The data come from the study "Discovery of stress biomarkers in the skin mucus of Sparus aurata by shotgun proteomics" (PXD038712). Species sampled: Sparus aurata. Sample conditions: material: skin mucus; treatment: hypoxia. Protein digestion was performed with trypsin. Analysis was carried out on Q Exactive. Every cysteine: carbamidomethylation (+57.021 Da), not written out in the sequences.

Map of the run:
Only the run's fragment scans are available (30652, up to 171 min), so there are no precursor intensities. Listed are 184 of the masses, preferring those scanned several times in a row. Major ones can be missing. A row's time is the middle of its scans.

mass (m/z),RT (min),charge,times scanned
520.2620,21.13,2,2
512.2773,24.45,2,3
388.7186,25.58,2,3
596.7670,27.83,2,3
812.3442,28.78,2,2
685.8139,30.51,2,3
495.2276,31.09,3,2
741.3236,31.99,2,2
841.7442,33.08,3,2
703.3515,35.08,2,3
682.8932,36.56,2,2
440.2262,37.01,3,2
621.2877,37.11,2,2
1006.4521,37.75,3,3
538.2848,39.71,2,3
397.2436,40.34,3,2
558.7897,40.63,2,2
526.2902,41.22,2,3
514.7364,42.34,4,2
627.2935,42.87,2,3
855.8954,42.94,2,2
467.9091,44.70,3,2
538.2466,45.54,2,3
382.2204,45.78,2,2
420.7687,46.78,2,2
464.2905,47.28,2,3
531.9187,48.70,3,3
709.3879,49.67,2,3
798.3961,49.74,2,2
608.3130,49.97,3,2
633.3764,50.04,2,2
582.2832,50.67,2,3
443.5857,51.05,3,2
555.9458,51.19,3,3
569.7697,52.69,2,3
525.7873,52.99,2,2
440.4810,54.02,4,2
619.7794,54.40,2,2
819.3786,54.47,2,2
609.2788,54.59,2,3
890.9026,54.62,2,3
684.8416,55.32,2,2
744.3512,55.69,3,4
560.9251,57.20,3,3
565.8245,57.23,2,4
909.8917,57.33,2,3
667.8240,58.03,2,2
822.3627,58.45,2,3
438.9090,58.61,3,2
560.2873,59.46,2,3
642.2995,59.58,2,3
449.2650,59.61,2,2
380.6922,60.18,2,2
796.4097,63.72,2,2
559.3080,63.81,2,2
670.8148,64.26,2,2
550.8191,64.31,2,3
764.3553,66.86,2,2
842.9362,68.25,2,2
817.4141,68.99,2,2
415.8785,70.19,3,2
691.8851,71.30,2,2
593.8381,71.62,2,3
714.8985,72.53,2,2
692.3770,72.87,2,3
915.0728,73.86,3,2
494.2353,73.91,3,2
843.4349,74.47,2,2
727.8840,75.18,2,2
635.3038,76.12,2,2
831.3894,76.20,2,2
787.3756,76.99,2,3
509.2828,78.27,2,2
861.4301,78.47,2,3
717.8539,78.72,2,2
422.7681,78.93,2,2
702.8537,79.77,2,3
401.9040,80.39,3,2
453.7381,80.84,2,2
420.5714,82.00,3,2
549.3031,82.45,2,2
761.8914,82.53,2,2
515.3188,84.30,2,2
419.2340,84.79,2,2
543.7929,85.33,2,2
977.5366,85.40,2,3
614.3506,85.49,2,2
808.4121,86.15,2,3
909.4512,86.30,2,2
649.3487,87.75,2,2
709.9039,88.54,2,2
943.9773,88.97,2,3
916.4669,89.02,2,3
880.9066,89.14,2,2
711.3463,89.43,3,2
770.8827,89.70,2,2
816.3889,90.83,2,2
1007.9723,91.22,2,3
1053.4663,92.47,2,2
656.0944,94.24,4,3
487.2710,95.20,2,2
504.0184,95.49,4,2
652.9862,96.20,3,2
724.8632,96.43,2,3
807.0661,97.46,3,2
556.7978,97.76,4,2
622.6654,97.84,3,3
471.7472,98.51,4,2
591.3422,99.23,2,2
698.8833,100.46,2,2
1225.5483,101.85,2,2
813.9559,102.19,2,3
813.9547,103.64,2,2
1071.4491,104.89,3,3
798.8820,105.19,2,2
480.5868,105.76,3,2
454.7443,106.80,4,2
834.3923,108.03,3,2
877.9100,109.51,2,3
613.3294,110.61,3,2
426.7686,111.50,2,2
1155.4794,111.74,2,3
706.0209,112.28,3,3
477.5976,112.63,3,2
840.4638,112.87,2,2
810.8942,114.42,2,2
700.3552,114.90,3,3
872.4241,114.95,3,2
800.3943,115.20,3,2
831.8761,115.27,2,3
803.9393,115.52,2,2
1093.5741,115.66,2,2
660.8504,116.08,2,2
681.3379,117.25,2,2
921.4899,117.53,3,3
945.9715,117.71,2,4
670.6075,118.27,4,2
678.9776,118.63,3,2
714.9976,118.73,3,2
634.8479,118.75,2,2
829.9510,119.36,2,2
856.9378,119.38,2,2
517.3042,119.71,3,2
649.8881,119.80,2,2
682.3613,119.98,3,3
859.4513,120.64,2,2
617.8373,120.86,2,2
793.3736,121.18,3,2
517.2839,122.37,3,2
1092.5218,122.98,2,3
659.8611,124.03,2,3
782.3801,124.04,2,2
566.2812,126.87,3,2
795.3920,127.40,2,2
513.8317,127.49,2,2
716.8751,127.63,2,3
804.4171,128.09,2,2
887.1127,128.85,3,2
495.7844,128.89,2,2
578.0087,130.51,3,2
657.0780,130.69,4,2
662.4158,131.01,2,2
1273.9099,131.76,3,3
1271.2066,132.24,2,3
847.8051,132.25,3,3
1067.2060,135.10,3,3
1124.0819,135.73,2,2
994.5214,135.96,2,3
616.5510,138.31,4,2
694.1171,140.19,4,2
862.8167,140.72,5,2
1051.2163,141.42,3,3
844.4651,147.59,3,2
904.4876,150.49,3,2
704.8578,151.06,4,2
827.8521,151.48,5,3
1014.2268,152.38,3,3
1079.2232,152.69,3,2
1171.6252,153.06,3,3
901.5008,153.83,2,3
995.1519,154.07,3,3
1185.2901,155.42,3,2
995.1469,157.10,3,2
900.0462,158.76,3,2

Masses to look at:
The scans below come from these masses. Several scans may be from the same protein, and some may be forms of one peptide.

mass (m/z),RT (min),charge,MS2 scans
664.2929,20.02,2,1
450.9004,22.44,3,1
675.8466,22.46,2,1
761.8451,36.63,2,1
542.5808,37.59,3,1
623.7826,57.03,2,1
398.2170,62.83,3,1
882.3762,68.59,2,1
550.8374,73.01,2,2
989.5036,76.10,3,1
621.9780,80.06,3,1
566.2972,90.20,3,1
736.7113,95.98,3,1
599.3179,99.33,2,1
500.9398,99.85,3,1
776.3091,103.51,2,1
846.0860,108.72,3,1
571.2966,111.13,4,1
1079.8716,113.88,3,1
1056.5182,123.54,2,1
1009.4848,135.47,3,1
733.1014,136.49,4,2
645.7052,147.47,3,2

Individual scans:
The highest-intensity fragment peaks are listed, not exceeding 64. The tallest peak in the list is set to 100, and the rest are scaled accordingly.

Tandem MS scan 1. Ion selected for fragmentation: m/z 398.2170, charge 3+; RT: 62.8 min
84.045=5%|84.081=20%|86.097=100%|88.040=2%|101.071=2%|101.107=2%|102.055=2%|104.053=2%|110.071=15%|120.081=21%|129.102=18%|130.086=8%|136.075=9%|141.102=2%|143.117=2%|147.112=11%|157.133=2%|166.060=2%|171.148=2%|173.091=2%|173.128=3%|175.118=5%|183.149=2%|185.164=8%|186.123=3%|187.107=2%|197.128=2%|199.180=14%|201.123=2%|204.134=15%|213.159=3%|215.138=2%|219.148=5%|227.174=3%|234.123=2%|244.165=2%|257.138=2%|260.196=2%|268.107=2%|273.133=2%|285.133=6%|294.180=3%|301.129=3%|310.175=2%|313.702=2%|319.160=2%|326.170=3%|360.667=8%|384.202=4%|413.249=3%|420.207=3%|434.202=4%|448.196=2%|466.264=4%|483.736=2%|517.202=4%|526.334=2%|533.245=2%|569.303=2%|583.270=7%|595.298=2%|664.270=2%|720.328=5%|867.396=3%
Best hit: IIVFHYTDGK
Match probability: 99%
From: DNA damage-binding protein 1 (DDB1, A0A671TT62)
Assigned peaks: 147.112 (y1 +K), 204.134 (y2 +G), 319.160 (y3 +D), 420.207 (y4 +T), 583.270 (y5 +Y), 720.328 (y6 +H), 360.667 (y6++), 867.396 (y7 +F), 434.202 (y7++), 483.736 (y8++ +V), 227.174 (b2 +II), 129.102 (y1-H2O), 130.086 (y1-NH3), 186.123 (y2-H2O), 187.107 (y2-NH3), 199.180 (a2), 185.164 (int(IV-CO)), 213.159 (int(IV)), 257.138 (int(FH-CO)), 273.133 (int(HY-CO)), 285.133 (int(FH)), 301.129 (int(HY)), 384.202 (int(VFH)), 448.196 (int(FHY)), 517.202 (int(HYTD)), 84.081 (immonium K-NH3), 86.097 (immonium L/I), 88.040 (immonium D), 101.107 (immonium K), 110.071 (immonium H), 120.081 (immonium F), 136.075 (immonium Y)

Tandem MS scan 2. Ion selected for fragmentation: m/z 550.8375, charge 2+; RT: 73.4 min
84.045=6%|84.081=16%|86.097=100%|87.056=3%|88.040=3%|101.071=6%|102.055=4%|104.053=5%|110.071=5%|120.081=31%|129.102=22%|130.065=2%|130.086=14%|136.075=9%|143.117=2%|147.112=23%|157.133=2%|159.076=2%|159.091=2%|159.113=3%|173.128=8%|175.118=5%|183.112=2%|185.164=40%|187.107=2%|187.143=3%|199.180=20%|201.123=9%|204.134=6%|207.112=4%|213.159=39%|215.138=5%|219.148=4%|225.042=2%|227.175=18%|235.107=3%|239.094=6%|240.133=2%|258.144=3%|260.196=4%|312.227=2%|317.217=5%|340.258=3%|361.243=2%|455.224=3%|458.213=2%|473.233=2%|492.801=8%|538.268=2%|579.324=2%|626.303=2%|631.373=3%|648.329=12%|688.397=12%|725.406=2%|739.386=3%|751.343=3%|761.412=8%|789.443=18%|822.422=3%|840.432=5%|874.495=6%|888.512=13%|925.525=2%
Best hit: VLVTGGSGLLGK
Match probability: 99%
From: GDP-L-fucose synthase (GFUS, A0A671UWY8)
Assigned peaks: 147.112 (y1 +K), 204.134 (y2 +G), 317.217 (y3 +L), 631.373 (y7), 688.397 (y8 +G), 789.443 (y9 +T), 888.512 (y10 +V), 213.159 (b2 +VL), 312.227 (b3 +V), 129.102 (y1-H2O), 130.086 (y1-NH3), 187.107 (y2-NH3), 185.164 (a2), 159.076 (int(TG)), 173.128 (int(VT-CO)), 183.112 (int(VT-H2O)), 199.180 (int(LL-CO)), 201.123 (int(VT)), 227.175 (int(LL)), 240.133 (int(VTG-H2O)), 258.144 (int(VTG)), 84.081 (immonium K-NH3), 86.097 (immonium L/I)
Likely interfering peptide: DWRPAITIK, charge 2, m/z 550.32; its peaks: 260.196 (y2), 361.243 (y3), 458.213 (b3), 626.303 (b5), 739.386 (b6), 840.432 (b7)

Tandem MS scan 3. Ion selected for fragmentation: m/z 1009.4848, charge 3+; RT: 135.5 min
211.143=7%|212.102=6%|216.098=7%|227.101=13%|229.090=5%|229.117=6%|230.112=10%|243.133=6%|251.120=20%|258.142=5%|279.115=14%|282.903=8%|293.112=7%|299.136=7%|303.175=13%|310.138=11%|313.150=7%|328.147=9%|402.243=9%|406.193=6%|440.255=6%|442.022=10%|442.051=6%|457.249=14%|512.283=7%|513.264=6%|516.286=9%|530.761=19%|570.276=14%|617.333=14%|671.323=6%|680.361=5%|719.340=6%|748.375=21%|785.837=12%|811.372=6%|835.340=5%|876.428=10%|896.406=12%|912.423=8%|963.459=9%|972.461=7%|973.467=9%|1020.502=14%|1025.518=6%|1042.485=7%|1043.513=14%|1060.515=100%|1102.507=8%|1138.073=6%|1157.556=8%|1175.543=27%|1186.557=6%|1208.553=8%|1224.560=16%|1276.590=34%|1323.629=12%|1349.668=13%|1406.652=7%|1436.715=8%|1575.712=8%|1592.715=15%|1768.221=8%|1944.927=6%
Best hit: MFPETLETGTTILSTQTDPSQMTNVQR
Match probability: 99%
From: Junction plakoglobin a (JUP, A0A671TTF4)
Assigned peaks: 303.175 (y2 +QR), 402.243 (y3 +V), 516.286 (y4 +N), 617.333 (y5 +T), 748.375 (y6 +M), 876.428 (y7 +Q), 963.459 (y8 +S), 1060.515 (y9 +P), 530.761 (y9++), 1175.543 (y10 +D), 1276.590 (y11 +T), 1592.715 (y14 +STQ), 279.115 (b2 +MF), 719.340 (b6), 1208.553 (b11), 1575.712 (y14-NH3), 251.120 (a2), 212.102 (int(TQ-H2O)), 216.098 (int(SQ)), 227.101 (int(PE)), 230.112 (int(TQ)), 243.133 (int(LE)), 310.138 (int(PET-H2O)), 313.150 (int(PSQ)), 328.147 (int(PET)), 570.276 (int(PETLE)), 671.323 (int(PETLET))

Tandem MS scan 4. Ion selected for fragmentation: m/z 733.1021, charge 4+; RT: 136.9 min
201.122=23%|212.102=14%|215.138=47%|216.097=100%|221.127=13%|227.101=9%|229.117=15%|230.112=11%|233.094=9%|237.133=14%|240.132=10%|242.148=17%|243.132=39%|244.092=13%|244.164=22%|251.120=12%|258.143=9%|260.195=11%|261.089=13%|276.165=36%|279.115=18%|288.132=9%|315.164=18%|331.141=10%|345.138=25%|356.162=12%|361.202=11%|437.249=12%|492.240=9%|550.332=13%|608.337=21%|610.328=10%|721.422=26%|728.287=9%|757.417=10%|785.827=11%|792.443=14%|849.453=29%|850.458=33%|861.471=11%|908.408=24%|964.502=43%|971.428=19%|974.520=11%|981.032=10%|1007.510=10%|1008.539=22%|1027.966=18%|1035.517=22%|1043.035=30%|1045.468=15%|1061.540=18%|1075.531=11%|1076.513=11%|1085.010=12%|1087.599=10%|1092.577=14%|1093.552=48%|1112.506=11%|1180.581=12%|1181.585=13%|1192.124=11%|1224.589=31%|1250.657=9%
Best hit: SQVAFSAALLTNEQWTHHGPFDTDTR
Match probability: 90%
From: C1q domain-containing protein (A0A671TWC6)
Assigned peaks: 276.165 (y2 +TR), 492.240 (y4 +TD), 908.408 (y8), 1045.468 (y9 +H), 971.428 (y16++), 1027.966 (y17++ +L), 216.097 (b2 +SQ), 315.164 (b3 +V), 212.102 (int(SAA-H2O)), 230.112 (int(SAA)), 345.138 (int(TNE))

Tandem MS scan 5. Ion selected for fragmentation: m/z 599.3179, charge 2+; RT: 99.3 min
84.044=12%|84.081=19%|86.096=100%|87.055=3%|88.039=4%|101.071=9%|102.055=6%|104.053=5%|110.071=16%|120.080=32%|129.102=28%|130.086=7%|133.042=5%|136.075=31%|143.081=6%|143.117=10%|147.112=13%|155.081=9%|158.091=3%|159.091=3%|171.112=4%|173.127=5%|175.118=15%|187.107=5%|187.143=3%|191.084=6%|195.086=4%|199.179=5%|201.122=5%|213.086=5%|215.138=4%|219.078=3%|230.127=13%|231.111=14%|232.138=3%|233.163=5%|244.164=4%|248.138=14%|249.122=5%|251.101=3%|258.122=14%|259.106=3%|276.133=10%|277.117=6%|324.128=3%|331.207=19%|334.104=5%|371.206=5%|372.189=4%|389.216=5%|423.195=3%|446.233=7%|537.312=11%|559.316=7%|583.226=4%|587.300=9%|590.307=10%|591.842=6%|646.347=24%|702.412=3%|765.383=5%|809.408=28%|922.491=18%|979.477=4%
Best hit: QFIYSLDVGR
Match probability: 99%
From: GDP-L-fucose synthase (GFUS, A0A671UWY8)
Assigned peaks: 175.118 (y1 +R), 232.138 (y2 +G), 331.207 (y3 +V), 446.233 (y4 +D), 559.316 (y5 +L), 646.347 (y6 +S), 809.408 (y7 +Y), 922.491 (y8 +I), 276.133 (b2 +QF), 389.216 (b3 +I), 158.091 (y1-NH3), 258.122 (b2-H2O), 259.106 (b2-NH3), 371.206 (b3-H2O), 372.189 (b3-NH3), 101.071 (a1), 248.138 (a2), 590.307 (precursor-H2O++), 173.127 (int(SL-CO)), 201.122 (int(SL)), 251.101 (int(YS)), 84.044 (immonium Q-NH3), 86.096 (immonium L/I), 88.039 (immonium D), 120.080 (immonium F), 136.075 (immonium Y)

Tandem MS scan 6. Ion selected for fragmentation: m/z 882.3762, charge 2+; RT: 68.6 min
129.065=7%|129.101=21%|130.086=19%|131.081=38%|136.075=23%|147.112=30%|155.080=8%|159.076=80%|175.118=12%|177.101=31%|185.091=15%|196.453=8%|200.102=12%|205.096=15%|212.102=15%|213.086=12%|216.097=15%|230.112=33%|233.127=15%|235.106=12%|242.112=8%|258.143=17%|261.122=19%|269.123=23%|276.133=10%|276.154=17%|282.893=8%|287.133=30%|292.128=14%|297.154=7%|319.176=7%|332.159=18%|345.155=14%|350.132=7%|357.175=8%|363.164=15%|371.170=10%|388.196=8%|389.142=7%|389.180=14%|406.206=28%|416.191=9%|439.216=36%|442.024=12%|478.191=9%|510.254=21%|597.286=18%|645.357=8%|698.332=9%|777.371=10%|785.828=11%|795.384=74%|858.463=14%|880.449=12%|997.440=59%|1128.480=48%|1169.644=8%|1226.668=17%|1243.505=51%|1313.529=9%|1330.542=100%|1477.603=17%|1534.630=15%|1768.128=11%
Best hit: SAAGFSDMDSPTSAYEK
Match probability: 99%
From: Hematopoietic cell-specific Lyn substrate 1 (hcls1, A0A671W328)
Assigned peaks: 147.112 (y1 +K), 276.154 (y2 +E), 439.216 (y3 +Y), 510.254 (y4 +A), 597.286 (y5 +S), 698.332 (y6 +T), 795.384 (y7 +P), 997.440 (y9 +DS), 1128.480 (y10 +M), 1243.505 (y11 +D), 1330.542 (y12 +S), 1477.603 (y13 +F), 1534.630 (y14 +G), 159.076 (b2 +SA), 230.112 (b3 +A), 287.133 (b4 +G), 129.101 (y1-H2O), 130.086 (y1-NH3), 258.143 (y2-H2O), 777.371 (y7-H2O), 212.102 (b3-H2O), 269.123 (b4-H2O), 416.191 (b5-H2O), 131.081 (a2), 129.065 (int(AG)), 177.101 (int(GF-CO)), 185.091 (int(SP)), 200.102 (int(AAG)), 205.096 (int(GF)), 235.106 (int(FS)), 276.133 (int(AGF)), 292.128 (int(GFS)), 350.132 (int(FSD)), 357.175 (int(PTSA)), 363.164 (int(AGFS)), 136.075 (immonium Y)

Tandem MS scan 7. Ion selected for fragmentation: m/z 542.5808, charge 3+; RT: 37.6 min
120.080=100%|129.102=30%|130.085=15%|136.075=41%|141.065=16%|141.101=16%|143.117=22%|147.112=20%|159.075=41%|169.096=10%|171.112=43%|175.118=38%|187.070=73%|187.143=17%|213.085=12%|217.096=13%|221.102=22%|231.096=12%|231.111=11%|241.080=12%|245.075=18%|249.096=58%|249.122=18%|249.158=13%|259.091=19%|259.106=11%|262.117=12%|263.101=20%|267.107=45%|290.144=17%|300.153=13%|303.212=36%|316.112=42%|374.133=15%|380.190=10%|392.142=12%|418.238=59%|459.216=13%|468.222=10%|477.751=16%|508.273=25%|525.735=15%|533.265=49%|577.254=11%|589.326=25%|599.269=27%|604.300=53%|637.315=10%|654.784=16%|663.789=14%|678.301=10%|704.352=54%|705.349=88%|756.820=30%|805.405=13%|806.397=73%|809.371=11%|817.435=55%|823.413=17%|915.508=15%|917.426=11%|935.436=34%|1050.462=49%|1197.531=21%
Best hit: LGEEFDETTADDRK
Match probability: 99%
From: Cellular retinoic acid-binding protein 1 (H-FABP, M9P0N9)
Assigned peaks: 147.112 (y1 +K), 303.212 (y2 +R), 418.238 (y3 +D), 533.265 (y4 +D), 604.300 (y5 +A), 705.349 (y6 +T), 806.397 (y7 +T), 935.436 (y8 +E), 468.222 (y8++), 1050.462 (y9 +D), 525.735 (y9++), 1197.531 (y10 +F), 599.269 (y10++), 663.789 (y11++ +E), 756.820 (y13++ +GE), 171.112 (b2 +LG), 300.153 (b3 +E), 129.102 (y1-H2O), 130.085 (y1-NH3), 917.426 (y8-H2O), 459.216 (y8-H2O++), 654.784 (y11-H2O++), 143.117 (a2), 159.075 (int(GE-CO)), 187.070 (int(GE)), 213.085 (int(ET-H2O)), 231.096 (int(ET)), 241.080 (int(EE-H2O)), 245.075 (int(DE)), 259.091 (int(EE)), 263.101 (int(FD)), 316.112 (int(GEE)), 374.133 (int(EFD-H2O)), 392.142 (int(EFD)), 120.080 (immonium F)

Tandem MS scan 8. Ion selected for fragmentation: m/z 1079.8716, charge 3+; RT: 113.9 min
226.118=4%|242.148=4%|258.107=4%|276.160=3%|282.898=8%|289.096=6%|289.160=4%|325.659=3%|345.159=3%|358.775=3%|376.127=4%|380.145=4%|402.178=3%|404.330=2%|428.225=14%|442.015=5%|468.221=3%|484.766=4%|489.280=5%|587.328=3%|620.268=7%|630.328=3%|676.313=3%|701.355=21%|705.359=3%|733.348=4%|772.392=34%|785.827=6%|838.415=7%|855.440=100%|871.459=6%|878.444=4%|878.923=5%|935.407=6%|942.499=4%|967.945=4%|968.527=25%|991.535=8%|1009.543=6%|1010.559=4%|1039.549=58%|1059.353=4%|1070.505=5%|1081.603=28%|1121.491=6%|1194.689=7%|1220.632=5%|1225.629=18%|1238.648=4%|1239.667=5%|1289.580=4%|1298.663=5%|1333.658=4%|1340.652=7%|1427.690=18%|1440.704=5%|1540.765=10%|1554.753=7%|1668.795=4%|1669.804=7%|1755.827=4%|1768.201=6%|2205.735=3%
Best hit: AICILSHTIAGTSDNNSCQIIIPQNQVNR
Match probability: 90%
From: Rab GDP dissociation inhibitor (GDI2, A0A671WSN2)
Assigned peaks: 289.160 (y2 +NR), 630.328 (y5 +NQV), 855.440 (y7 +PQ), 428.225 (y7++), 968.527 (y8 +I), 484.766 (y8++), 1081.603 (y9 +I), 1194.689 (y10 +I), 345.159 (b3 +AIC), 1009.543 (b9), 1238.648 (b12 +AGT), 1440.704 (b14 +SD), 1554.753 (b15 +N), 1668.795 (b16 +N), 1755.827 (b17 +S), 838.415 (y7-NH3), 878.444 (b8-H2O), 991.535 (b9-H2O), 1220.632 (b12-H2O), 226.118 (int(PQ)), 242.148 (int(QI)), 289.096 (int(CQ)), 376.127 (int(SCQ)), 402.178 (int(CQI)), 468.221 (int(PQNQ))
Likely interfering peptide: AAGYQELSDWPAVAPDQSVR, charge 2, m/z 1080.53; its peaks: 620.268 (b6), 701.355 (y6), 733.348 (b7), 772.392 (y7), 871.459 (y8), 935.407 (b9), 942.499 (y9), 1039.549 (y10), 1121.491 (b10), 1225.629 (y11), 1289.580 (b12), 1340.652 (y12), 1427.690 (y13), 1540.765 (y14), 1669.804 (y15)

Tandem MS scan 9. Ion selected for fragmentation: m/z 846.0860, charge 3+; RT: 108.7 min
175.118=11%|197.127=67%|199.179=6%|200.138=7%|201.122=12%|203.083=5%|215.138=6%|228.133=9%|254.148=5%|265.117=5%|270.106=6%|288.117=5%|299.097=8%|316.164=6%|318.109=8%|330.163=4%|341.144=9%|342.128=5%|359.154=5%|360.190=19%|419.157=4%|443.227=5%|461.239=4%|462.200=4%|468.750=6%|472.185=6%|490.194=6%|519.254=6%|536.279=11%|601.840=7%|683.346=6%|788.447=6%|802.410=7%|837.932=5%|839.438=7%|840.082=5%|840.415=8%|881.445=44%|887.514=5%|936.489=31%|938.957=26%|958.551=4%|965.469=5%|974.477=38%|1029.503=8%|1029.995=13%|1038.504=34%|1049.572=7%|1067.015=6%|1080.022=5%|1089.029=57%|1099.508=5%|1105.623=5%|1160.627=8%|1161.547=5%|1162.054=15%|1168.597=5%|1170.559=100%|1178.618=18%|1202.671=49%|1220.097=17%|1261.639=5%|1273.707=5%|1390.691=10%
Best hit: PVYTQADSAGRPDELPGVFPYTR
Match probability: 99%
From: Methylmalonyl-CoA mutase, mitochondrial (MMUT, A0A671UGK9)
Assigned peaks: 175.118 (y1 +R), 536.279 (y4 +PYT), 683.346 (y5 +F), 839.438 (y7 +GV), 936.489 (y8 +P), 468.750 (y8++), 1049.572 (y9 +L), 1178.618 (y10 +E), 1390.691 (y12 +PD), 802.410 (y14++ +GR), 837.932 (y15++ +A), 881.445 (y16++ +S), 938.957 (y17++ +D), 974.477 (y18++ +A), 1038.504 (y19++ +Q), 1089.029 (y20++ +T), 1170.559 (y21++ +Y), 1220.097 (y22++ +V), 197.127 (b2 +PV), 360.190 (b3 +Y), 461.239 (b4 +T), 519.254 (y4-NH3), 965.469 (y18-H2O++), 1029.503 (y19-H2O++), 1029.995 (y19-NH3++), 1080.022 (y20-H2O++), 1161.547 (y21-H2O++), 1162.054 (y21-NH3++), 443.227 (b4-H2O), 840.082 (precursor-H2O+++), 840.415 (precursor-NH3+++), 254.148 (int(PGV)), 265.117 (int(YT)), 342.128 (int(PDE))

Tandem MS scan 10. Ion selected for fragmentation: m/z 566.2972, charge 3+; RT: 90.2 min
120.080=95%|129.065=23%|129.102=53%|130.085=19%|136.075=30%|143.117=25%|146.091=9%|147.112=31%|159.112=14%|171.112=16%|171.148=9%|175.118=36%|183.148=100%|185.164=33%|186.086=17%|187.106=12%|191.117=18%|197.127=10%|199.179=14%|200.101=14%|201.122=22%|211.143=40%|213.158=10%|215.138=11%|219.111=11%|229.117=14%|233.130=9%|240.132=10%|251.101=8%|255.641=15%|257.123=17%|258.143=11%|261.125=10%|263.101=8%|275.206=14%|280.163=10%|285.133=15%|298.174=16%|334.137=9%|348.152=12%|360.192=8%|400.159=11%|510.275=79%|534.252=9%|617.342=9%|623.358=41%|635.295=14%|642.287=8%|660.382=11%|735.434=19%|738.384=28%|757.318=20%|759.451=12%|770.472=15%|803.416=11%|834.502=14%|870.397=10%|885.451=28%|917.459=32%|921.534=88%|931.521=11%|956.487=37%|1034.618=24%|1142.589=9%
Best hit: AGQQGLSVAFDLPTHR
Match probability: 99%
From: Methylmalonyl-CoA mutase, mitochondrial (MMUT, A0A671UGK9)
Assigned peaks: 175.118 (y1 +R), 510.275 (y4 +PTH), 255.641 (y4++), 623.358 (y5 +L), 738.384 (y6 +D), 885.451 (y7 +F), 956.487 (y8 +A), 1142.589 (y10 +SV), 129.065 (b2 +AG), 257.123 (b3 +Q), 240.132 (int(GLS-H2O)), 258.143 (int(GLS)), 334.137 (int(AFD)), 120.080 (immonium F)

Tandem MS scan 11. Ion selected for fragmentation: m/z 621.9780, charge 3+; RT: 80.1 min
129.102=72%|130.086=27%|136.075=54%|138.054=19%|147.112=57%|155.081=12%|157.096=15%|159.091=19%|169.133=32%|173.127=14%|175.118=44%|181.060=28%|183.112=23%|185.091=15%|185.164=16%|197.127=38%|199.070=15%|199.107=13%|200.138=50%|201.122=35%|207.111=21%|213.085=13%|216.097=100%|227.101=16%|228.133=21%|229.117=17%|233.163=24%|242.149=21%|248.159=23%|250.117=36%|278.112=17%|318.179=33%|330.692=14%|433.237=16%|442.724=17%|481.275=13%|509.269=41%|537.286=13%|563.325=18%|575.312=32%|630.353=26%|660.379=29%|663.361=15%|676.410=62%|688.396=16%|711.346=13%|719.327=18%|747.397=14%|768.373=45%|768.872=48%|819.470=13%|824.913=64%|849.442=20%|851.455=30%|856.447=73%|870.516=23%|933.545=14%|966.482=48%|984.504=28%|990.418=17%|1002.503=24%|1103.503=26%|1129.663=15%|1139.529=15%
Best hit: SQINFDRLDNDINATK
Match probability: 90%
From: Formin binding protein 1-like (FNBP1L, A0A671VM77)
Assigned peaks: 147.112 (y1 +K), 248.159 (y2 +T), 433.237 (y4 +NA), 711.346 (y12++), 768.373 (y13++ +N), 824.913 (y14++ +I), 216.097 (b2 +SQ), 129.102 (y1-H2O), 130.086 (y1-NH3), 199.070 (b2-NH3), 768.872 (y13++ iso1)

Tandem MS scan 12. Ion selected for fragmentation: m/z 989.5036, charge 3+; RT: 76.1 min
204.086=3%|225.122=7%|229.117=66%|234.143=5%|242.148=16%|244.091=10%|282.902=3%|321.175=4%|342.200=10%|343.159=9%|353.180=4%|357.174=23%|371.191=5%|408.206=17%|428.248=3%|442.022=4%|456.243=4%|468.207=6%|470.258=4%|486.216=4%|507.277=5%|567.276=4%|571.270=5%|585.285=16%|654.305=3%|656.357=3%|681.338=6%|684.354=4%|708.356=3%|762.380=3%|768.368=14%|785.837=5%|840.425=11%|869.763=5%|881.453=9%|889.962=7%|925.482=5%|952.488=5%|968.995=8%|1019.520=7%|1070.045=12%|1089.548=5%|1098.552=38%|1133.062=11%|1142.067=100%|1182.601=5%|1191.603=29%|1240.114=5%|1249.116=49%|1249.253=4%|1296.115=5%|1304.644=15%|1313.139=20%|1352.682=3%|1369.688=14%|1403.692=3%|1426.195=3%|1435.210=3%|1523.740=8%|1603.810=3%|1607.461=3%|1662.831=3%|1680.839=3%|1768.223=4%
Best hit: VEIQDVSGTTSAVRPSASTQALSSSVSSSK
Match probability: 99%
From: DNA damage-binding protein 1 (DDB1, A0A671TT62)
Assigned peaks: 234.143 (y2 +SK), 321.175 (y3 +S), 408.206 (y4 +S), 507.277 (y5 +V), 681.338 (y7 +SS), 768.368 (y8 +S), 881.453 (y9 +L), 952.488 (y10 +A), 1523.740 (y16), 762.380 (y16++), 840.425 (y17++ +R), 889.962 (y18++ +V), 925.482 (y19++ +A), 968.995 (y20++ +S), 1019.520 (y21++ +T), 1070.045 (y22++ +T), 1098.552 (y23++ +G), 1142.067 (y24++ +S), 1191.603 (y25++ +V), 1249.116 (y26++ +D), 1313.139 (y27++ +Q), 1369.688 (y28++ +I), 229.117 (b2 +VE), 342.200 (b3 +I), 470.258 (b4 +Q), 585.285 (b5 +D), 684.354 (b6 +V), 1662.831 (y17-NH3), 1089.548 (y23-H2O++), 1133.062 (y24-H2O++), 1182.601 (y25-H2O++), 1240.114 (y26-H2O++), 1304.644 (y27-NH3++), 567.276 (b5-H2O), 1680.839 (b17-H2O), 656.357 (a6), 242.148 (int(IQ)), 244.091 (int(QD)), 343.159 (int(QDV)), 353.180 (int(EIQ-H2O)), 357.174 (int(IQD)), 371.191 (int(EIQ)), 456.243 (int(IQDV)), 486.216 (int(EIQD))

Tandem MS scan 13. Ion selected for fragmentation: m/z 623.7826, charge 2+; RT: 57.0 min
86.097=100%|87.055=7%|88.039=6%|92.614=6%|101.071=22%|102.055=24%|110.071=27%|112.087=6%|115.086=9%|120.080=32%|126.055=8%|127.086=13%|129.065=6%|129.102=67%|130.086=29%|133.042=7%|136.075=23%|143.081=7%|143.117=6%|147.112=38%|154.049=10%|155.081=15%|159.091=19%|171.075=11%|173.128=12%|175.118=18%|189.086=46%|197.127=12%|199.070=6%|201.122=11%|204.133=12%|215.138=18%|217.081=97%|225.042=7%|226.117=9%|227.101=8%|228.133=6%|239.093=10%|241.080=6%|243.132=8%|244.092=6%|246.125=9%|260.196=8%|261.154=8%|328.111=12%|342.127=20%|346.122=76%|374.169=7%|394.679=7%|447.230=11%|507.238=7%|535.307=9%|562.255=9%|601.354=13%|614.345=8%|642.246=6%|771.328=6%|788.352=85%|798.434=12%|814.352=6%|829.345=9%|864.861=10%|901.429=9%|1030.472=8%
Best hit: SEEIPEDWNK
Match probability: 99%
From: Protein disulfide-isomerase (LOC115582785, A0A671XCS0)
Assigned peaks: 147.112 (y1 +K), 261.154 (y2 +N), 447.230 (y3 +W), 562.255 (y4 +D), 788.352 (y6 +PE), 394.679 (y6++), 901.429 (y7 +I), 1030.472 (y8 +E), 217.081 (b2 +SE), 346.122 (b3 +E), 129.102 (y1-H2O), 130.086 (y1-NH3), 771.328 (y6-NH3), 199.070 (b2-H2O), 328.111 (b3-H2O), 189.086 (a2), 215.138 (int(EI-CO)), 227.101 (int(PE)), 243.132 (int(EI)), 342.127 (int(PED)), 642.246 (int(PEDWN)), 86.097 (immonium L/I), 87.055 (immonium N), 88.039 (immonium D), 102.055 (immonium E), 159.091 (immonium W)

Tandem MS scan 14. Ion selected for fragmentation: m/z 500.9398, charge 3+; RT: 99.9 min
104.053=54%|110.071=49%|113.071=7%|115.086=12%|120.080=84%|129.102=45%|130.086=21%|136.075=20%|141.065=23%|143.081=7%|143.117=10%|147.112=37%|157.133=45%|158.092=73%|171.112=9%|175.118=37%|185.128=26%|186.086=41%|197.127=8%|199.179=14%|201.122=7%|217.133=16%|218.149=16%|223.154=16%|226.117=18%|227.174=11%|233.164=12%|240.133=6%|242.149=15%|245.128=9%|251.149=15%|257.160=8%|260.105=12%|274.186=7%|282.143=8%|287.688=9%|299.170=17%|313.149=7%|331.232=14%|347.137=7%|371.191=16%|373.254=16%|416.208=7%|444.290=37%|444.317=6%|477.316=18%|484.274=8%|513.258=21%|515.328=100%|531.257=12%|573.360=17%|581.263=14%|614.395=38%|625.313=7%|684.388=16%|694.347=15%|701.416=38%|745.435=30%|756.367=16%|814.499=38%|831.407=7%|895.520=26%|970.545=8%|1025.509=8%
Best hit: ALMQSPQMVAAVVR
Match probability: 99%
From: Junction plakoglobin a (JUP, A0A671TTF4)
Assigned peaks: 175.118 (y1 +R), 274.186 (y2 +V), 373.254 (y3 +V), 444.290 (y4 +A), 515.328 (y5 +A), 614.395 (y6 +V), 745.435 (y7 +M), 970.545 (y9 +PQ), 185.128 (b2 +AL), 531.257 (b5 +MQS), 756.367 (b7 +PQ), 158.092 (y1-NH3), 257.160 (y2-NH3), 157.133 (a2), 242.149 (int(VAA)), 313.149 (int(QSP)), 347.137 (int(MQS)), 104.053 (immonium M)

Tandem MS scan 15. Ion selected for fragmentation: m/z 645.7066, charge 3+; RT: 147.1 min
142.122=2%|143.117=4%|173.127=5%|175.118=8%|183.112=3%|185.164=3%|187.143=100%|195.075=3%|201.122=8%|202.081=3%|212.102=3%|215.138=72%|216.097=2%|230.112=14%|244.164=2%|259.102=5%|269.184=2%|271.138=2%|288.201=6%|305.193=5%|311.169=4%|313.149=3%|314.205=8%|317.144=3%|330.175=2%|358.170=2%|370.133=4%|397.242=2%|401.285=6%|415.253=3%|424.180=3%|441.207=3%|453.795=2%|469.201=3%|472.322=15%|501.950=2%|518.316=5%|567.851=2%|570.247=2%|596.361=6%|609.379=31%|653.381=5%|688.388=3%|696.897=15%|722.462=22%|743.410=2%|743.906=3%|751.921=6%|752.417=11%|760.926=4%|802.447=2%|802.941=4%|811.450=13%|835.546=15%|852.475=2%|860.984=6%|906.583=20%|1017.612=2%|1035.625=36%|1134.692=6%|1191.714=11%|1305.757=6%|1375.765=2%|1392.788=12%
Best hit: TLVTQSNGVEALIHAILR
Match probability: 99%
From: Junction plakoglobin a (JUP, A0A671TTF4)
Assigned peaks: 175.118 (y1 +R), 288.201 (y2 +L), 401.285 (y3 +I), 472.322 (y4 +A), 609.379 (y5 +H), 305.193 (y5++), 722.462 (y6 +I), 835.546 (y7 +L), 906.583 (y8 +A), 453.795 (y8++), 1035.625 (y9 +E), 518.316 (y9++), 1134.692 (y10 +V), 567.851 (y10++), 1191.714 (y11 +G), 596.361 (y11++), 1305.757 (y12 +N), 653.381 (y12++), 1392.788 (y13 +S), 696.897 (y13++), 760.926 (y14++ +Q), 811.450 (y15++ +T), 860.984 (y16++ +V), 215.138 (b2 +TL), 314.205 (b3 +V), 415.253 (b4 +T), 1017.612 (y9-H2O), 1375.765 (y13-NH3), 688.388 (y13-NH3++), 751.921 (y14-H2O++), 752.417 (y14-NH3++), 802.447 (y15-H2O++), 802.941 (y15-NH3++), 852.475 (y16-NH3++), 397.242 (b4-H2O), 187.143 (a2), 173.127 (int(VT-CO)), 183.112 (int(VT-H2O)), 201.122 (int(VT)), 202.081 (int(SN)), 212.102 (int(TQ-H2O)), 216.097 (int(QS)), 230.112 (int(TQ)), 259.102 (int(SNG)), 271.138 (int(NGV)), 317.144 (int(TQS)), 358.170 (int(SNGV))

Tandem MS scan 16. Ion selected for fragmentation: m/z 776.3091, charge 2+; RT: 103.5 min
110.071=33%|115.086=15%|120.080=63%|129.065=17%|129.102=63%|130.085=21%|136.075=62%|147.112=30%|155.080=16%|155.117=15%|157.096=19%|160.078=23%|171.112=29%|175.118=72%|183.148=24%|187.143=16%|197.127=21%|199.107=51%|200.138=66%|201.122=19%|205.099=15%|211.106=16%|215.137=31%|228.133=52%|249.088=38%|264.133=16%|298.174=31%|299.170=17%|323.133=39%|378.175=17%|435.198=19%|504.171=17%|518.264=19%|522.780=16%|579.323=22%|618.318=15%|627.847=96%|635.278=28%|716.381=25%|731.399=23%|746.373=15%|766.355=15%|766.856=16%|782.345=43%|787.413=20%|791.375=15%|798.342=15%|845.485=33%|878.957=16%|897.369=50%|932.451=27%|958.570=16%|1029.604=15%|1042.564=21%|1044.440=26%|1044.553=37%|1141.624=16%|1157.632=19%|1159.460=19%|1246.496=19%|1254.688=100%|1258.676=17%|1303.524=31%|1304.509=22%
Best hit: M[+15.9949]TGSDFDFAEMER
Match probability: 99%
From: Rab GDP dissociation inhibitor (GDI2, A0A671WSN2)
Assigned peaks: 175.118 (y1 +R), 435.198 (y3 +ME), 635.278 (y5 +AE), 782.345 (y6 +F), 897.369 (y7 +D), 1044.440 (y8 +F), 1159.460 (y9 +D), 1246.496 (y10 +S), 1303.524 (y11 +G), 249.088 (b2 +M[+15.9949]T), 120.080 (immonium F)

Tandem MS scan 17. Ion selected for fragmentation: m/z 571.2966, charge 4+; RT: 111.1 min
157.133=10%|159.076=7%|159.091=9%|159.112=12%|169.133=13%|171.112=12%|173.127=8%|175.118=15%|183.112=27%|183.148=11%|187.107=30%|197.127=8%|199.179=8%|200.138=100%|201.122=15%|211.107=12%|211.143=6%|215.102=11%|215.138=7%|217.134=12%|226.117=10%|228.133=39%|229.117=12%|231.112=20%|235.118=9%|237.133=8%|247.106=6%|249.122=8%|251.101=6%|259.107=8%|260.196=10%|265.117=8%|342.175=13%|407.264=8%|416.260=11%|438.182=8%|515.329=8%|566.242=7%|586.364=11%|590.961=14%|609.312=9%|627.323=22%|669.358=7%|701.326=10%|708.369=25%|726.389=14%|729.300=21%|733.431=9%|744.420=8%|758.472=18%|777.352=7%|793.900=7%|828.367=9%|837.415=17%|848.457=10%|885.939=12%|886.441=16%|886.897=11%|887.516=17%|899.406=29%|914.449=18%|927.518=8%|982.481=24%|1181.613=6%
Best hit: NINLGPSGNPHAKPTDFDFLK
Match probability: 99%
From: Serine/threonine-protein kinase Sgk1 (SGK3, A0A671YLF5)
Assigned peaks: 260.196 (y2 +LK), 407.264 (y3 +F), 669.358 (y5 +FD), 982.481 (y8 +PTD), 1181.613 (y10 +AK), 708.369 (y12++ +PH), 793.900 (y14++ +GN), 837.415 (y15++ +S), 885.939 (y16++ +P), 590.961 (y16+++), 914.449 (y17++ +G), 228.133 (b2 +NI), 342.175 (b3 +N), 211.107 (b2-NH3), 200.138 (a2), 886.441 (y16++ iso1)
Likely interfering peptide: HVVFGSVVEGLDVVKK, charge 3, m/z 571.33; its peaks: 237.133 (b2), 627.323 (b6), 726.389 (b7), 758.472 (y7), 887.516 (y8)

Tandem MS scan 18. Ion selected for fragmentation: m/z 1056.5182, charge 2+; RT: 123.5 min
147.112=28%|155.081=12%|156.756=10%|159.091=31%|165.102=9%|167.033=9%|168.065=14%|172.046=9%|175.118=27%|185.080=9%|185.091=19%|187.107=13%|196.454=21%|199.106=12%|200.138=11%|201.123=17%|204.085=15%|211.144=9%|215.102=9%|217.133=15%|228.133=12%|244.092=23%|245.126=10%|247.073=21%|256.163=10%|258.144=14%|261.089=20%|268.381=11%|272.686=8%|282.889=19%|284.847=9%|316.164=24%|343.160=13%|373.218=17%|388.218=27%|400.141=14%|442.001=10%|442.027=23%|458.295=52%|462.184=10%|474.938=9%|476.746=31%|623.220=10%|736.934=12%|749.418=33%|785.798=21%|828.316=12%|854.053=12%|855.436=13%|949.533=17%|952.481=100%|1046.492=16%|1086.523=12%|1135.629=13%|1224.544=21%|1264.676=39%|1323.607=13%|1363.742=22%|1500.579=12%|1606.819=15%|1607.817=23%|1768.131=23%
Best hit: MDSTANEVESVTVSGFPTLK
Match probability: 90%
From: Protein disulfide-isomerase (LOC115582785, A0A671XCS0)
Assigned peaks: 147.112 (y1 +K), 458.295 (y4 +PTL), 749.418 (y7 +SGF), 949.533 (y9 +TV), 1135.629 (y11 +SV), 1264.676 (y12 +E), 1363.742 (y13 +V), 1606.819 (y15 +NE), 247.073 (b2 +MD), 343.160 (int(NEV)), 1607.817 (y15 iso1)

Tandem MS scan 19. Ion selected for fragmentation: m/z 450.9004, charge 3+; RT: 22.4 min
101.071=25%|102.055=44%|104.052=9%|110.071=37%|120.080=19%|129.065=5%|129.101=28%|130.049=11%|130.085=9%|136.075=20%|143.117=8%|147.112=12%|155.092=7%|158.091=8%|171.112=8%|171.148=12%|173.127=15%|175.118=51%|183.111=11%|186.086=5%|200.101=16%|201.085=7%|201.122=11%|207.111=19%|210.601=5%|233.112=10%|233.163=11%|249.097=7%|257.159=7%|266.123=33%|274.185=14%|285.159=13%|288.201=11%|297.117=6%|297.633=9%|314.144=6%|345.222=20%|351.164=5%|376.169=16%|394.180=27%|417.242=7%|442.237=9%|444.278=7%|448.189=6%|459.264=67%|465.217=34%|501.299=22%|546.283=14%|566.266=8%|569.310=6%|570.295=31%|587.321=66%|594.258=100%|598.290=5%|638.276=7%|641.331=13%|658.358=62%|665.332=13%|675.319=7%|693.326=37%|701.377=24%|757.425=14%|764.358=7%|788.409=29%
Best hit: HQQAEVAQNAVR
Match probability: 99%
From: Junction plakoglobin a (JUP, A0A671TTF4)
Assigned peaks: 175.118 (y1 +R), 274.185 (y2 +V), 345.222 (y3 +A), 459.264 (y4 +N), 587.321 (y5 +Q), 658.358 (y6 +A), 757.425 (y7 +V), 266.123 (b2 +HQ), 394.180 (b3 +Q), 465.217 (b4 +A), 233.112 (b4++), 594.258 (b5 +E), 297.633 (b5++), 693.326 (b6 +V), 764.358 (b7 +A), 158.091 (y1-NH3), 257.159 (y2-NH3), 442.237 (y4-NH3), 570.295 (y5-NH3), 641.331 (y6-NH3), 249.097 (b2-NH3), 376.169 (b3-H2O), 448.189 (b4-NH3), 675.319 (b6-H2O), 566.266 (a5), 665.332 (a6), 143.117 (int(VA-CO)), 171.112 (int(VA)), 186.086 (int(NA)), 200.101 (int(QA)), 201.085 (int(AE)), 314.144 (int(AQN)), 101.071 (immonium Q), 102.055 (immonium E), 110.071 (immonium H)

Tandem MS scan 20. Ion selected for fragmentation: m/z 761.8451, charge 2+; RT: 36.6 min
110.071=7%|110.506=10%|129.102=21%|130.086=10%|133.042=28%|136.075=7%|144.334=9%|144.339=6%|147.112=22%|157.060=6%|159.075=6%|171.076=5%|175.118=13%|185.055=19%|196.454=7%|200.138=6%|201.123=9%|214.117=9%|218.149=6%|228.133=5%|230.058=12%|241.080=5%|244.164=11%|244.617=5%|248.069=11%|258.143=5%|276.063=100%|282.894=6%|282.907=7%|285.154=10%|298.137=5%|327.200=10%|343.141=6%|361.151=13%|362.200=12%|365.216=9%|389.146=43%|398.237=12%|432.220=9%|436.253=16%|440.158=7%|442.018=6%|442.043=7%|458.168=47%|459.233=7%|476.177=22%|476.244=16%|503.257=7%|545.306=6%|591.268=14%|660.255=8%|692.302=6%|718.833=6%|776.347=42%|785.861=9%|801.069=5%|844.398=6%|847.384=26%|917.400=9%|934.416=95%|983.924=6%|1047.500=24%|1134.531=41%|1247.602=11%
Best hit: CDLSISAGQDNSQK
Match probability: 99%
From: Sugar phosphate phosphatase (ARMT1, A0A671VN35)
Assigned peaks: 147.112 (y1 +K), 362.200 (y3 +SQ), 476.244 (y4 +N), 591.268 (y5 +D), 776.347 (y7 +GQ), 847.384 (y8 +A), 934.416 (y9 +S), 1047.500 (y10 +I), 1134.531 (y11 +S), 276.063 (b2 +CD), 389.146 (b3 +L), 476.177 (b4 +S), 129.102 (y1-H2O), 130.086 (y1-NH3), 258.143 (y2-NH3), 458.168 (b4-H2O), 133.042 (a1), 248.069 (a2), 361.151 (a3), 159.075 (int(SA)), 201.123 (int(LS))

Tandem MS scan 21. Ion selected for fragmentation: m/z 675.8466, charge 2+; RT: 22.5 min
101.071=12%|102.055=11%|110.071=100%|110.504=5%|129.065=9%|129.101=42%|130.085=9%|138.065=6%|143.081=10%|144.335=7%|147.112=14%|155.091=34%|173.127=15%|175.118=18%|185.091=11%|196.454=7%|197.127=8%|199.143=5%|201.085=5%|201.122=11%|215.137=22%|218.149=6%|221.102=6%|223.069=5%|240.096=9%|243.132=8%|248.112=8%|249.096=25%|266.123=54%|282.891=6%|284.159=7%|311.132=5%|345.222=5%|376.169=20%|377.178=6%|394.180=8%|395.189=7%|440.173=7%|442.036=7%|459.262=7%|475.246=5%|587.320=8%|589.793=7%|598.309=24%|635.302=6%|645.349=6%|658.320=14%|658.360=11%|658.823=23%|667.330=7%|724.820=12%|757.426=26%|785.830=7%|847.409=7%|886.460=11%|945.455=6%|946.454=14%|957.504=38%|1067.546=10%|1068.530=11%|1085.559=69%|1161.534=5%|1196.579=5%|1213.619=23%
Same neutral mass as scan 19, in a different charge state and at about the same time. The peaks in common include that scan's b2, b3, y1, y3, y4, y5, y6 and y7.
Best hit: HQQAEVAQNAVR
Match probability: 99%
From: Junction plakoglobin a (JUP, A0A671TTF4)
Assigned peaks: 175.118 (y1 +R), 345.222 (y3 +AV), 459.262 (y4 +N), 587.320 (y5 +Q), 658.360 (y6 +A), 757.426 (y7 +V), 886.460 (y8 +E), 957.504 (y9 +A), 1085.559 (y10 +Q), 1213.619 (y11 +Q), 266.123 (b2 +HQ), 394.180 (b3 +Q), 1067.546 (y10-H2O), 1068.530 (y10-NH3), 598.309 (y11-H2O++), 248.112 (b2-H2O), 249.096 (b2-NH3), 376.169 (b3-H2O), 667.330 (precursor-NH3++), 201.085 (int(AE)), 101.071 (immonium Q), 102.055 (immonium E), 110.071 (immonium H)

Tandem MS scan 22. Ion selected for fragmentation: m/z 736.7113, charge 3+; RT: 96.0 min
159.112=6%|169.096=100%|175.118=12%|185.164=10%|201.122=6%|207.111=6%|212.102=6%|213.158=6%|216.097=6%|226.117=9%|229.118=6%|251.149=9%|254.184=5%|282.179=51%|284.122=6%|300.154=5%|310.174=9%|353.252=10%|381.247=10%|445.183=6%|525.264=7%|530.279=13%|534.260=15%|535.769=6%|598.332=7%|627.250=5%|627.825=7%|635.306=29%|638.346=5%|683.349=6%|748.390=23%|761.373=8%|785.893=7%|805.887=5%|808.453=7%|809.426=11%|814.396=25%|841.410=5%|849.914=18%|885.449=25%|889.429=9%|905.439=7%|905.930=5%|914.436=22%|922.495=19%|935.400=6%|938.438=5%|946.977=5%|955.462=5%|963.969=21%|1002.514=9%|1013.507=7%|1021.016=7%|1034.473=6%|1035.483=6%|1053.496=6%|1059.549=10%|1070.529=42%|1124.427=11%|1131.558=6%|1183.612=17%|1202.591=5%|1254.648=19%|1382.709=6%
Best hit: PAIVEAGGMQALGQHLTGSSQR
Match probability: 99%
From: Junction plakoglobin a (JUP, A0A671TTF4)
Assigned peaks: 175.118 (y1 +R), 534.260 (y5), 635.306 (y6 +T), 748.390 (y7 +L), 885.449 (y8 +H), 1013.507 (y9 +Q), 1070.529 (y10 +G), 535.769 (y10++), 1183.612 (y11 +L), 1254.648 (y12 +A), 627.825 (y12++), 1382.709 (y13 +Q), 785.893 (y15++ +GM), 814.396 (y16++ +G), 849.914 (y17++ +A), 914.436 (y18++ +E), 963.969 (y19++ +V), 169.096 (b2 +PA), 282.179 (b3 +I), 381.247 (b4 +V), 638.346 (b7 +EAG), 1053.496 (y10-NH3), 683.349 (y13-NH3++), 805.887 (y16-NH3++), 841.410 (y17-NH3++), 905.439 (y18-H2O++), 905.930 (y18-NH3++), 955.462 (y19-NH3++), 254.184 (a3), 353.252 (a4), 185.164 (int(IV-CO)), 201.122 (int(VE-CO)), 213.158 (int(IV)), 216.097 (int(SQ)), 229.118 (int(VE)), 251.149 (int(HL)), 300.154 (int(VEA))

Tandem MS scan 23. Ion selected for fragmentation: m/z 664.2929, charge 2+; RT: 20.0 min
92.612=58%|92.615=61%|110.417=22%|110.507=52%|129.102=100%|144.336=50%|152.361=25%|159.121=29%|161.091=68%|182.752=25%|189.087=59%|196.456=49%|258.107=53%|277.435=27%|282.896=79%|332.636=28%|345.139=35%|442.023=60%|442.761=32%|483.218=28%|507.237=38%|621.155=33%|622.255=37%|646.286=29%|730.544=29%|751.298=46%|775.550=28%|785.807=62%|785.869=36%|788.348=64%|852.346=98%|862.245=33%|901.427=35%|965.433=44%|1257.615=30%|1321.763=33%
Best hit: TSSSLTEDQM[+15.9949]GR
Match probability: 99%
From: Phosphatidylinositol 3-kinase catalytic subunit type 3 (PIK3C3, A0A671UF06)
Assigned peaks: 507.237 (y4), 622.255 (y5 +D), 751.298 (y6 +E), 852.346 (y7 +T), 965.433 (y8 +L), 483.218 (y8++), 189.087 (b2 +TS), 788.348 (y7-CH4SO), 901.427 (y8-CH4SO), 258.107 (b3-H2O), 345.139 (b4-H2O), 161.091 (a2)

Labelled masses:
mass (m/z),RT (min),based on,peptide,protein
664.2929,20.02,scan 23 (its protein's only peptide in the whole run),TSSSLTEDQM[+15.9949]GR,PIK3C3 (rests on one peptide)
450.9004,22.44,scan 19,HQQAEVAQNAVR,JUP
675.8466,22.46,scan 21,HQQAEVAQNAVR,JUP
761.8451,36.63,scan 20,CDLSISAGQDNSQK,ARMT1
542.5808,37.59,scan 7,LGEEFDETTADDRK,H-FABP
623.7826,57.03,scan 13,SEEIPEDWNK,Protein disulfide-isomerase (A0A671XCS0)
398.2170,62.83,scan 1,IIVFHYTDGK,DDB1
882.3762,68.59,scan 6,SAAGFSDMDSPTSAYEK,hcls1
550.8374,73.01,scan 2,VLVTGGSGLLGK,GFUS
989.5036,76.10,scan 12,VEIQDVSGTTSAVRPSASTQALSSSVSSSK,DDB1
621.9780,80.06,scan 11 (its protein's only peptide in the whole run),SQINFDRLDNDINATK,FNBP1L (rests on one peptide)
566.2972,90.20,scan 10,AGQQGLSVAFDLPTHR,MMUT
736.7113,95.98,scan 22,PAIVEAGGMQALGQHLTGSSQR,JUP
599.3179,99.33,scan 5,QFIYSLDVGR,GFUS
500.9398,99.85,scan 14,ALMQSPQMVAAVVR,JUP
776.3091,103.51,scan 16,M[+15.9949]TGSDFDFAEMER,GDI2
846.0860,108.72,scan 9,PVYTQADSAGRPDELPGVFPYTR,MMUT
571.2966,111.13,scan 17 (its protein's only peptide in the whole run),NINLGPSGNPHAKPTDFDFLK,SGK3 (rests on one peptide)
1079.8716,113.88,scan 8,AICILSHTIAGTSDNNSCQIIIPQNQVNR,GDI2
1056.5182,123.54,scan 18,MDSTANEVESVTVSGFPTLK,Protein disulfide-isomerase (A0A671XCS0)
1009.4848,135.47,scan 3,MFPETLETGTTILSTQTDPSQMTNVQR,JUP
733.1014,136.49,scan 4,SQVAFSAALLTNEQWTHHGPFDTDTR,C1q domain-containing protein (A0A671TWC6)
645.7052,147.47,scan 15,TLVTQSNGVEALIHAILR,JUP

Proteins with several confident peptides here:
- Scans 1 and 12: 2 peptides of DNA damage-binding protein 1 (DDB1, A0A671TT62). These scans cover residues 740-769 and 848-857 of its 1140 residues.
- Scans 2 and 5: 2 peptides of GDP-L-fucose synthase (GFUS, A0A671UWY8). These scans cover residues 12-23 and 219-228 of its 324 residues.
- Scans 3, 14, 15, 19, 21 and 22: 5 peptides of Junction plakoglobin a (JUP, A0A671TTF4). These scans cover residues 76-102, 165-178, 333-354, 414-431 and 453-464 of its 724 residues.
- Scans 8 and 16: 2 peptides of Rab GDP dissociation inhibitor (GDI2, A0A671WSN2). These scans cover residues 300-328 and 424-436 of its 446 residues.
- Scans 9 and 10: 2 peptides of Methylmalonyl-CoA mutase, mitochondrial (MMUT, A0A671UGK9). These scans cover residues 75-97 and 133-148 of its 754 residues.
- Scans 13 and 18: 2 peptides of Protein disulfide-isomerase (LOC115582785, A0A671XCS0). These scans cover residues 394-403 and 462-481 of its 605 residues.